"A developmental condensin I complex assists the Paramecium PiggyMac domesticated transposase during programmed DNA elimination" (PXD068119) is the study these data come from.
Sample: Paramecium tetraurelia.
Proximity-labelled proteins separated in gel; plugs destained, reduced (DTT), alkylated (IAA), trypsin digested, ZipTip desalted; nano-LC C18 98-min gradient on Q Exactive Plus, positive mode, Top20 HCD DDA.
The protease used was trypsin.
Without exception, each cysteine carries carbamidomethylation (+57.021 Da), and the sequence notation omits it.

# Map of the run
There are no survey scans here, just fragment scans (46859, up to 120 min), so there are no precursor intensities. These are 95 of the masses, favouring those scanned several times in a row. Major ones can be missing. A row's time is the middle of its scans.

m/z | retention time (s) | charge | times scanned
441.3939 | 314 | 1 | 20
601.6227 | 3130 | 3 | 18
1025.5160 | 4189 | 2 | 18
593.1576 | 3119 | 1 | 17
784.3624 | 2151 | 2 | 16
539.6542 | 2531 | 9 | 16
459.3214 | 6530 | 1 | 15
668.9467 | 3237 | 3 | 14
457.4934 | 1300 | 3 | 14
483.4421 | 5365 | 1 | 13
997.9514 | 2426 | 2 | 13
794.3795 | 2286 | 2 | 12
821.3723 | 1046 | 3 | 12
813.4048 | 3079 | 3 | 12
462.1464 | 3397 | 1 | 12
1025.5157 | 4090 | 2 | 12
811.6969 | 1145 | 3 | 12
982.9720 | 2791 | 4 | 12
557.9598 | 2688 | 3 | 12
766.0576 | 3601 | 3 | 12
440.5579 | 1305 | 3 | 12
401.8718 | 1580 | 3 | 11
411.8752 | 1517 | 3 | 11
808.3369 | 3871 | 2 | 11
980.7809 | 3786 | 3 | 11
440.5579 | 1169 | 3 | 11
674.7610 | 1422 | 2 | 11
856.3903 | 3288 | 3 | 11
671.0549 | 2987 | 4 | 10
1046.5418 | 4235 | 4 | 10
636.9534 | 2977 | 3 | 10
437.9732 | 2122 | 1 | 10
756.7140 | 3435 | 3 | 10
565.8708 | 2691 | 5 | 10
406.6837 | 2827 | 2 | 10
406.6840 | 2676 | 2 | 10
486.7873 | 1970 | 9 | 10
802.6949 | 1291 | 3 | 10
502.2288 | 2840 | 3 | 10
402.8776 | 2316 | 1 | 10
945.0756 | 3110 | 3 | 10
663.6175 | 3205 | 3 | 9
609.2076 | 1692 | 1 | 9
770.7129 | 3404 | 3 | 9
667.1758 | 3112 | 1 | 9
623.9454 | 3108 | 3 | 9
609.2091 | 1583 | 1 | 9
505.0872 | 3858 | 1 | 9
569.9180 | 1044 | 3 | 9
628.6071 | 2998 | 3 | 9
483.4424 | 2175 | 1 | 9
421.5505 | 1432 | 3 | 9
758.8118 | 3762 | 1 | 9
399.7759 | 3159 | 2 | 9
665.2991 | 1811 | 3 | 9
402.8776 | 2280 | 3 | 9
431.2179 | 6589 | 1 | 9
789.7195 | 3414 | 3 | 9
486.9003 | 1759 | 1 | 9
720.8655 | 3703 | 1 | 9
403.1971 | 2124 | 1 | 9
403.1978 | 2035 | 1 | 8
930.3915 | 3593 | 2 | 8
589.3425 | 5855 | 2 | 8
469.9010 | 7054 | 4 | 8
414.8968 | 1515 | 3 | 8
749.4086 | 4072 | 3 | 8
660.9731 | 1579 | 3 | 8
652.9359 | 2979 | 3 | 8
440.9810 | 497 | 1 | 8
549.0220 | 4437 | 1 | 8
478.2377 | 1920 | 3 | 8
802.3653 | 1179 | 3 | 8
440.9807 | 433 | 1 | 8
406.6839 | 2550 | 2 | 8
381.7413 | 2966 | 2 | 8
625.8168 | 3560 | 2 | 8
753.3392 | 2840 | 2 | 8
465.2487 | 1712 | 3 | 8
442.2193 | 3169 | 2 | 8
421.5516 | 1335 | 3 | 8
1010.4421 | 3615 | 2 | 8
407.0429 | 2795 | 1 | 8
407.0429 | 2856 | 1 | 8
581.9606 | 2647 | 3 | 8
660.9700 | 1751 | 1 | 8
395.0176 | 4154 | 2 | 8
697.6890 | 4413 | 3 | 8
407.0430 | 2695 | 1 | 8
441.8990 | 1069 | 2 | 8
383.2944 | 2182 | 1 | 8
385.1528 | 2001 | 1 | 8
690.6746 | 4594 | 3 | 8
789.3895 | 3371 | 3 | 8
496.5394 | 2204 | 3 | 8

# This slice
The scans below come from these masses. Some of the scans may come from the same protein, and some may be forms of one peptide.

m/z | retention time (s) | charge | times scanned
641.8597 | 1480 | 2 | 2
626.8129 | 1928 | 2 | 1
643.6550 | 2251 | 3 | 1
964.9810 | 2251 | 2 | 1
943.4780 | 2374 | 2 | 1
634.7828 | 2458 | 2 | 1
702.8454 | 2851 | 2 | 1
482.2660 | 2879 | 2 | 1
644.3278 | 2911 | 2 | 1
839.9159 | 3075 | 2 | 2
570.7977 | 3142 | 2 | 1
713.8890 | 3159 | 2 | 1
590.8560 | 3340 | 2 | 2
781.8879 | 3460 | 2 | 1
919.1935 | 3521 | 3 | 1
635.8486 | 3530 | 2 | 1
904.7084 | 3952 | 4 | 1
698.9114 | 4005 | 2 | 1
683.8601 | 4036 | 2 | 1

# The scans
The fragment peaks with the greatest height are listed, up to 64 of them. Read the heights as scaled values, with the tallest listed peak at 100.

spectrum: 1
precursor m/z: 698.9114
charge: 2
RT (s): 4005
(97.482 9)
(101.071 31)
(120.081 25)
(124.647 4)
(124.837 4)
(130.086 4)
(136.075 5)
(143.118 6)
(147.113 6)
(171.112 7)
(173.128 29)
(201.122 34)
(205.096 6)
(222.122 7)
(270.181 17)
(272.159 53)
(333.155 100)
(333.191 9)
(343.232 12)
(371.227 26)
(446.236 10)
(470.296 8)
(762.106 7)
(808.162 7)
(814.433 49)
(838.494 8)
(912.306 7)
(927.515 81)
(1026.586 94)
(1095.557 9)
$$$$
Proposed peptide: SIAVVIDPIQSVR - 0.90
Source protein: MPN domain-containing protein (GSPATT00039618001, A0DLR9)
Interpreted peaks: 101.07 -> imm Q, 143.12 -> internal AV-28, 171.11 -> internal AV, 173.13 -> a2, 201.12 -> b2, 270.18 -> internal AVV, 272.16 -> b3, 343.23 -> a4, 371.23 -> b4, 470.30 -> b5, 814.43 -> y7, 927.52 -> y8, 1026.59 -> y9

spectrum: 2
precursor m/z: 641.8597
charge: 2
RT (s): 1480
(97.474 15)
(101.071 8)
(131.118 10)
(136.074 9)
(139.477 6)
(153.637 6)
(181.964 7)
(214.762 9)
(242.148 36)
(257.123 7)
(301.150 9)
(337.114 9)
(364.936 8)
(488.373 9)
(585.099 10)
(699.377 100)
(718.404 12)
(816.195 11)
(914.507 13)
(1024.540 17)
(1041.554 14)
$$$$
Proposed peptide: IQQTLPQNVNK - 0.60; else another sequence or form - 0.40
Source protein: Ribosomal protein L38e (GSPATT00031442001, A0BRP4), if the peptide is right
Interpreted peaks: 101.07 -> imm Q, 242.15 -> b2, 257.12 -> internal QQ, 699.38 -> y6, 1024.54 -> y9-17, 1041.55 -> y9

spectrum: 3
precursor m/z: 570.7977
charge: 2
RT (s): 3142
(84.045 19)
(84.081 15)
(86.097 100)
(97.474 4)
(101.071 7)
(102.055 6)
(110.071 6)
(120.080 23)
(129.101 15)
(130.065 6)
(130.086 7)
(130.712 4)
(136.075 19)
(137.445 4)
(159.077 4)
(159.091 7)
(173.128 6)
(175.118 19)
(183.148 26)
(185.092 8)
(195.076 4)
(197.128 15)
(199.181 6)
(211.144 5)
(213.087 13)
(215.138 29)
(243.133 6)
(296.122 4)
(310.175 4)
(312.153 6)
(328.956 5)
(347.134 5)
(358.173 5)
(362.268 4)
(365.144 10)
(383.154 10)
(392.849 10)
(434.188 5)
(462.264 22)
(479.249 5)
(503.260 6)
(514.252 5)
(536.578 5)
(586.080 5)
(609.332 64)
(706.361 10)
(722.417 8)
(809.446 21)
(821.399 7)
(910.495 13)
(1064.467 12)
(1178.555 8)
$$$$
Proposed peptide: ETTSLFSISR - 0.99
Source protein: Ammonium transporter AmtB-like domain-containing protein (GSPATT00003263001, A0DZ27)
Interpreted peaks: 84.05 -> imm E-18, 86.10 -> imm L/I, 102.06 -> a1, 120.08 -> imm F, 175.12 -> y1, 213.09 -> b2-18, 462.26 -> y4, 514.25 -> b5-18, 609.33 -> y5, 722.42 -> y6, 809.45 -> y7, 910.50 -> y8

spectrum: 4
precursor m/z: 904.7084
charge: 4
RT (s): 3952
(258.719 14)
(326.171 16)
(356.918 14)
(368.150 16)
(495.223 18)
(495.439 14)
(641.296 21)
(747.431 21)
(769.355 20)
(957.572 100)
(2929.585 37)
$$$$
Proposed peptide: QQQQQQQQQQQQQQQEPLDPSVPIYQPVLK - 0.60; else another sequence or form - 0.40
Source protein: Nuclear migration protein nudC (GSPATT00001645001, A0D6D7), if the peptide is right
Interpreted peaks: 326.17 -> internal PLD, 368.15 -> b3-17, 495.22 -> b4-18, 641.30 -> b5, 747.43 -> y6, 769.36 -> b6, 957.57 -> y8

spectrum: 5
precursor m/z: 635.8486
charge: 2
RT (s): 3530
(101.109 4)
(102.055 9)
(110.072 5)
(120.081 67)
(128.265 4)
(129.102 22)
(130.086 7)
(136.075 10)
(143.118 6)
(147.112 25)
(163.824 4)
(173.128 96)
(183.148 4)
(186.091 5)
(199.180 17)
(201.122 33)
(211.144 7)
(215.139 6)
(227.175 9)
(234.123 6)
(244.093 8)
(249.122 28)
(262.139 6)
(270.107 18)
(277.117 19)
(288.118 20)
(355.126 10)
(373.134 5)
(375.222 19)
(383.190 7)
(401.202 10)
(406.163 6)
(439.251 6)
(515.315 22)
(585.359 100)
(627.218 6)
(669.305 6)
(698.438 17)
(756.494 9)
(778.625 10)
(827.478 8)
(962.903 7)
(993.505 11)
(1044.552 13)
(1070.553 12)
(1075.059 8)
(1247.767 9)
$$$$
Proposed peptide: SIENEIPIIDK - 0.99
Source protein: Phosphofructokinase domain-containing protein (GSPATT00020970001, A0DWB1)
Interpreted peaks: 102.06 -> imm E, 129.10 -> y1-18, 130.09 -> y1-17, 147.11 -> y1, 173.13 -> a2, 183.15 -> internal IP-28, 199.18 -> internal II-28, 201.12 -> b2, 211.14 -> internal IP, 227.18 -> internal II, 244.09 -> internal EN, 262.14 -> y2, 355.13 -> internal ENE-18, 373.13 -> internal ENE, 375.22 -> y3, 439.25 -> internal PIID, 585.36 -> y5, 669.31 -> b6-17, 698.44 -> y6, 827.48 -> y7, 1070.55 -> y9

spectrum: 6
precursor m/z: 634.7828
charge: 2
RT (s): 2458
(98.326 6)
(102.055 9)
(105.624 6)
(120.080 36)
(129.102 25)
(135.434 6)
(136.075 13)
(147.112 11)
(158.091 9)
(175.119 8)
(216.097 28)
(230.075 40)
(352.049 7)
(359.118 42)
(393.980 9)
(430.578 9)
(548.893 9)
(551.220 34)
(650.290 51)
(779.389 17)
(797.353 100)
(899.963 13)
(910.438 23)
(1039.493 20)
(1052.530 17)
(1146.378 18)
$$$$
Proposed peptide: NDELFVCSER - 0.99
Source protein: leucine--tRNA ligase (GSPATT00004878001, A0BIY8)
Interpreted peaks: 102.06 -> imm E, 120.08 -> imm F, 158.09 -> y1-17, 175.12 -> y1, 230.08 -> b2, 359.12 -> b3, 551.22 -> y4, 650.29 -> y5, 797.35 -> y6, 910.44 -> y7, 1039.49 -> y8

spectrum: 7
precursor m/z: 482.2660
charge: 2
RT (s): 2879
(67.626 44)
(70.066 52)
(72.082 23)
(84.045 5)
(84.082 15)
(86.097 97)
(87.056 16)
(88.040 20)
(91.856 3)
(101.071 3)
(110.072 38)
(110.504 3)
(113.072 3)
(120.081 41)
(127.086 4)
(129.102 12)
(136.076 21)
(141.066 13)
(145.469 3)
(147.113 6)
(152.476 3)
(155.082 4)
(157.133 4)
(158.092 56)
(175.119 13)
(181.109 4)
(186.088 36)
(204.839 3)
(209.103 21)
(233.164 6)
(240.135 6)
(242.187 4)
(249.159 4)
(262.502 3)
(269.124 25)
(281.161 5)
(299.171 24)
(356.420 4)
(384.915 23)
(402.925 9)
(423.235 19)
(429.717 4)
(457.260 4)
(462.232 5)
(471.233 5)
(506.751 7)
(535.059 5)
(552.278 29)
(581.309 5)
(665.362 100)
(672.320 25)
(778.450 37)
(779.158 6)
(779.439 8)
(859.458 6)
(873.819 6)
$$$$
Proposed peptide: NAILEFTR - 0.95
Source protein: Phosphofructokinase domain-containing protein (GSPATT00020970001, A0DWB1)
Interpreted peaks: 84.05 -> imm E-18, 86.10 -> imm L/I, 87.06 -> a1, 120.08 -> imm F, 158.09 -> a2, 175.12 -> y1, 186.09 -> b2, 281.16 -> b3-18, 299.17 -> b3, 423.24 -> y3, 552.28 -> y4, 665.36 -> y5, 778.45 -> y6

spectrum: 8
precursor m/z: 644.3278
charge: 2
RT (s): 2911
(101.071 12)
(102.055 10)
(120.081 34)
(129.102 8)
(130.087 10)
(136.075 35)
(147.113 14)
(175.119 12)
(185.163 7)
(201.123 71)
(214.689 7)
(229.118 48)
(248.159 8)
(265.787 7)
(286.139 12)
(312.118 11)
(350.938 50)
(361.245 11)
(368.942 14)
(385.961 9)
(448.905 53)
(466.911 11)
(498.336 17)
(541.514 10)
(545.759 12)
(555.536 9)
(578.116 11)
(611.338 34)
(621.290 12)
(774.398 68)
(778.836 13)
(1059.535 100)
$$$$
Proposed peptide: VEGEVYSYLTK - 0.99
Source protein: PiggyBac transposable element-derived protein domain-containing protein (GSPATT00013493001, A0D4S9)
Interpreted peaks: 102.06 -> imm E, 129.10 -> y1-18, 130.09 -> y1-17, 136.08 -> imm Y, 147.11 -> y1, 201.12 -> a2, 229.12 -> b2, 248.16 -> y2, 286.14 -> b3, 361.25 -> y3, 611.34 -> y5, 774.40 -> y6, 1059.54 -> y9

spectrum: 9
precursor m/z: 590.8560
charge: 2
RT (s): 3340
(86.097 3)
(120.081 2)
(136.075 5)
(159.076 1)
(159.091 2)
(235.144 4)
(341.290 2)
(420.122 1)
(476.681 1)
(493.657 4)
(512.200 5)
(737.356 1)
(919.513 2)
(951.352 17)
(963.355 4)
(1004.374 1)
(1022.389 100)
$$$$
Proposed peptide: VVADLGIQPLR - 0.25; else another sequence or form - 0.75
Source protein: Carboxypeptidase Q (GSPATT00006961001, A0CD83), if the peptide is right
Interpreted peaks: 86.10 -> imm L/I

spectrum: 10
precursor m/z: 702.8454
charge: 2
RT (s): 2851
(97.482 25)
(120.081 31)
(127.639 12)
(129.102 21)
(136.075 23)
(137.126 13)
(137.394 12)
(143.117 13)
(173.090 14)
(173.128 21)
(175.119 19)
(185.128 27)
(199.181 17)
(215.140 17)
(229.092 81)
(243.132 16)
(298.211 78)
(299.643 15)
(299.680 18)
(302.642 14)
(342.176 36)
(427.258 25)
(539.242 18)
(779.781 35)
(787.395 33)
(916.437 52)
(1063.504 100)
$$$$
Proposed peptide: NNLFEAQDLQGR - 0.90
Source protein: PiggyBac transposable element-derived protein domain-containing protein (GSPATT00013493001, A0D4S9)
Interpreted peaks: 120.08 -> imm F, 175.12 -> y1, 229.09 -> b2, 342.18 -> b3, 787.40 -> y7, 916.44 -> y8, 1063.50 -> y9

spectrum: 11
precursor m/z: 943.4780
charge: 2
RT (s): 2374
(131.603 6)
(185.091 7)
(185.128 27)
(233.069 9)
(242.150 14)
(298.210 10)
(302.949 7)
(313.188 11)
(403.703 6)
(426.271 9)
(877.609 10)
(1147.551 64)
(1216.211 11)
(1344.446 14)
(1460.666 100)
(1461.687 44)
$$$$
Proposed peptide: IAIQPSEPENASINSTSK - 0.60; else another sequence or form - 0.40
Source protein: a variant or close relative of PiggyBac transposable element-derived protein domain-containing protein (GSPATT00018551001, A0DMT0), if the peptide is right
Interpreted peaks: 185.09 -> internal PS, 185.13 -> b2, 242.15 -> internal IQ, 298.21 -> b3, 426.27 -> b4, 1147.55 -> y11, 1460.67 -> y14

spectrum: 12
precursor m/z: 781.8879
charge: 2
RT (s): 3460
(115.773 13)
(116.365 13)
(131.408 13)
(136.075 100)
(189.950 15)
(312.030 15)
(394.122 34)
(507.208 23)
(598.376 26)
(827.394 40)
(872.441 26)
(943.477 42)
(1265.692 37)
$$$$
Proposed peptide: DDYLLAVQTEGPNK - 0.90
Source protein: leucine--tRNA ligase (GSPATT00004878001, A0BIY8)
Interpreted peaks: 136.08 -> imm Y, 394.12 -> b3, 507.21 -> b4, 872.44 -> y8, 943.48 -> y9

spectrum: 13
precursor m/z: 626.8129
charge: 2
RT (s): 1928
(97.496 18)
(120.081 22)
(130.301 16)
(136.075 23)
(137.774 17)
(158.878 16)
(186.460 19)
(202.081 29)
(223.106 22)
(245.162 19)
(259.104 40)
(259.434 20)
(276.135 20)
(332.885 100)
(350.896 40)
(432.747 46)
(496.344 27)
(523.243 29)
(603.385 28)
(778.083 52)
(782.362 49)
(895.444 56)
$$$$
Proposed peptide: NSGVIFANDTSK - 0.90
Source protein: SAM-dependent MTase RsmB/NOP-type domain-containing protein (GSPATT00010757001, A0CUX2)
Interpreted peaks: 120.08 -> imm F, 202.08 -> b2, 259.10 -> b3, 782.36 -> y7, 895.44 -> y8

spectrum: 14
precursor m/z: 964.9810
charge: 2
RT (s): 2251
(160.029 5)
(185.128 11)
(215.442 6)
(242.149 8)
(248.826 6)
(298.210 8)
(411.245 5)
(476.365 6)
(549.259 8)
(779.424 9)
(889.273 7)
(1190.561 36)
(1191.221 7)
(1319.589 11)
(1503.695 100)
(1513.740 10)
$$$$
Proposed peptide: IAIQPSEPENTSINSNSK - 0.90
Source protein: PiggyBac transposable element-derived protein domain-containing protein (GSPATT00018551001, A0DMT0)
Interpreted peaks: 185.13 -> b2, 242.15 -> internal IQ, 298.21 -> b3, 549.26 -> y5, 1190.56 -> y11, 1319.59 -> y12, 1503.70 -> y14

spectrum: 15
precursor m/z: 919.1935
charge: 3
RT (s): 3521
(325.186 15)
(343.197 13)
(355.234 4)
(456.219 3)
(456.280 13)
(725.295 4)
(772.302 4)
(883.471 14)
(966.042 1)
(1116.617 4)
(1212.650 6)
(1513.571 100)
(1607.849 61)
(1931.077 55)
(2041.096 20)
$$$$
Proposed peptide: ITQLLQQPIIPAQVSNKPLNQQQR - 0.90
Source protein: PiggyBac transposable element-derived protein domain-containing protein (GSPATT00018551001, A0DMT0)
Interpreted peaks: 325.19 -> b3-18, 343.20 -> b3, 355.23 -> internal QLL, 456.28 -> b4, 883.47 -> y7, 966.04 -> y17^2, 1212.65 -> y10, 1607.85 -> y14, 1931.08 -> y17

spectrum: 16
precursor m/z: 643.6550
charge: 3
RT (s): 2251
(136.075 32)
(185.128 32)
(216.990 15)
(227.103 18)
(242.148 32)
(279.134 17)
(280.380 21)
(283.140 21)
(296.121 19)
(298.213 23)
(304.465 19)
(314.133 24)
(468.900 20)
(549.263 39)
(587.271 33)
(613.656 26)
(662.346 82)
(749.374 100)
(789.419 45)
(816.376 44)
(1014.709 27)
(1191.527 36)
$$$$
The same neutral mass as scan 14, at another charge and at about the same time. The peaks in common include scan 14's b2, b3 and y5.
Proposed peptide: IAIQPSEPENTSINSNSK - 0.90
Source protein: PiggyBac transposable element-derived protein domain-containing protein (GSPATT00018551001, A0DMT0)
Interpreted peaks: 185.13 -> b2, 227.10 -> internal EP, 242.15 -> internal IQ, 296.12 -> internal PSE-18, 298.21 -> b3, 314.13 -> internal PSE, 549.26 -> y5, 587.27 -> y11-17^2, 662.35 -> y6, 749.37 -> y7, 816.38 -> y15^2

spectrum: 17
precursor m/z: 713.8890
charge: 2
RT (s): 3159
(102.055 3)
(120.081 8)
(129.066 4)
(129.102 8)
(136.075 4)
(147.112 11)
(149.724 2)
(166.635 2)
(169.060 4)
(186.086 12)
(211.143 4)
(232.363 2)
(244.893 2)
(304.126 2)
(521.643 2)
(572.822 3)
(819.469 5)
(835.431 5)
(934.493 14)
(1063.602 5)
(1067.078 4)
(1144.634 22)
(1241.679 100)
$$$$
Proposed peptide: GQPPIVNGQLFEK - 0.90
Source protein: Nuclear migration protein nudC (GSPATT00001645001, A0D6D7)
Interpreted peaks: 102.06 -> imm E, 120.08 -> imm F, 129.10 -> y1-18, 147.11 -> y1, 169.06 -> b2-17, 186.09 -> b2, 211.14 -> internal PI, 572.82 -> y10^2, 835.43 -> y7, 934.49 -> y8, 1144.63 -> y10, 1241.68 -> y11

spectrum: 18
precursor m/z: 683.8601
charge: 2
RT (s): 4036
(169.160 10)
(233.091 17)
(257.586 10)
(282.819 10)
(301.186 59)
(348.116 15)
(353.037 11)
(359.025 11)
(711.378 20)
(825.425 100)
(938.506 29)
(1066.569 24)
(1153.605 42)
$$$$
Proposed peptide: VNSQINFLEFR - 0.99
Source protein: PiggyBac transposable element-derived protein domain-containing protein (GSPATT00013493001, A0D4S9)
Interpreted peaks: 711.38 -> y5, 825.43 -> y6, 938.51 -> y7, 1066.57 -> y8, 1153.61 -> y9

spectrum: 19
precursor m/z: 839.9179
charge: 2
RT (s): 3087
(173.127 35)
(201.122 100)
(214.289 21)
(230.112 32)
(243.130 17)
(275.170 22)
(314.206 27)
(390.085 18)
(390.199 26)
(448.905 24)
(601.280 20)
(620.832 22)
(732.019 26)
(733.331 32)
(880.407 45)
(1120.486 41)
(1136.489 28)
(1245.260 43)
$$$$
Proposed peptide: SIITQQQFDDIDQK - 0.90
Source protein: PiggyBac transposable element-derived protein domain-containing protein (GSPATT00018551001, A0DMT0)
Interpreted peaks: 173.13 -> a2, 201.12 -> b2, 230.11 -> internal TQ, 275.17 -> y2, 314.21 -> b3, 390.20 -> y3, 601.28 -> y5-17, 733.33 -> y6, 880.41 -> y7

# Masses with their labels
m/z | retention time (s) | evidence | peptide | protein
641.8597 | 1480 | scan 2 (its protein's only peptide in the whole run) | IQQTLPQNVNK (uncertain) | Ribosomal protein L38e (A0BRP4), if the peptide is right (rests on one peptide)
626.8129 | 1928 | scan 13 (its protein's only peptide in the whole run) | NSGVIFANDTSK | SAM-dependent MTase RsmB/NOP-type domain-containing protein (A0CUX2) (rests on one peptide)
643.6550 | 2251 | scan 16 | IAIQPSEPENTSINSNSK | PiggyBac transposable element-derived protein domain-containing protein (A0DMT0)
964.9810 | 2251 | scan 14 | IAIQPSEPENTSINSNSK | PiggyBac transposable element-derived protein domain-containing protein (A0DMT0)
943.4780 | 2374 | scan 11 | IAIQPSEPENASINSTSK (uncertain) | a variant or close relative of PiggyBac transposable element-derived protein domain-containing protein (A0DMT0), if the peptide is right
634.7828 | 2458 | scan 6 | NDELFVCSER | leucine--tRNA ligase (A0BIY8)
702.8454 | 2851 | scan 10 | NNLFEAQDLQGR | PiggyBac transposable element-derived protein domain-containing protein (A0D4S9)
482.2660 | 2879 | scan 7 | NAILEFTR | Phosphofructokinase domain-containing protein (A0DWB1)
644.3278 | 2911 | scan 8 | VEGEVYSYLTK | PiggyBac transposable element-derived protein domain-containing protein (A0D4S9)
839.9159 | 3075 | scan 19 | SIITQQQFDDIDQK | PiggyBac transposable element-derived protein domain-containing protein (A0DMT0)
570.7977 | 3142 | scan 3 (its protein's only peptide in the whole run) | ETTSLFSISR | Ammonium transporter AmtB-like domain-containing protein (A0DZ27) (rests on one peptide)
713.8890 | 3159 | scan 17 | GQPPIVNGQLFEK | Nuclear migration protein nudC (A0D6D7)
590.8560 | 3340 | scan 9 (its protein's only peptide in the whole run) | VVADLGIQPLR (only a guess) | Carboxypeptidase Q (A0CD83), if the peptide is right (rests on one peptide)
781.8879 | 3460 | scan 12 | DDYLLAVQTEGPNK | leucine--tRNA ligase (A0BIY8)
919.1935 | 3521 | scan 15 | ITQLLQQPIIPAQVSNKPLNQQQR | PiggyBac transposable element-derived protein domain-containing protein (A0DMT0)
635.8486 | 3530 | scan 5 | SIENEIPIIDK | Phosphofructokinase domain-containing protein (A0DWB1)
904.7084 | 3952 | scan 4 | QQQQQQQQQQQQQQQEPLDPSVPIYQPVLK (uncertain) | Nuclear migration protein nudC (A0D6D7), if the peptide is right
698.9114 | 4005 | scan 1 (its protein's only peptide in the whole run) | SIAVVIDPIQSVR | MPN domain-containing protein (A0DLR9) (rests on one peptide)
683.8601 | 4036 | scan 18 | VNSQINFLEFR | PiggyBac transposable element-derived protein domain-containing protein (A0D4S9)

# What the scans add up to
- Scans 5 and 7: 2 peptides of Phosphofructokinase domain-containing protein (GSPATT00020970001, A0DWB1). These scans cover residues 304-314 and 438-445 of its 545 residues.
- Scans 6 and 12: 2 peptides of leucine--tRNA ligase (GSPATT00004878001, A0BIY8). These scans cover residues 278-287 and 790-803 of its 1027 residues.
- Scans 8, 10 and 18: 3 peptides of PiggyBac transposable element-derived protein domain-containing protein (GSPATT00013493001, A0D4S9). These scans cover residues 255-265, 286-297 and 480-490 of its 645 residues.
- Scans 14, 15, 16 and 19: 3 peptides of PiggyBac transposable element-derived protein domain-containing protein (GSPATT00018551001, A0DMT0). These scans cover residues 321-344, 458-471 and 680-697 of its 993 residues. Scan 11 may belong here too.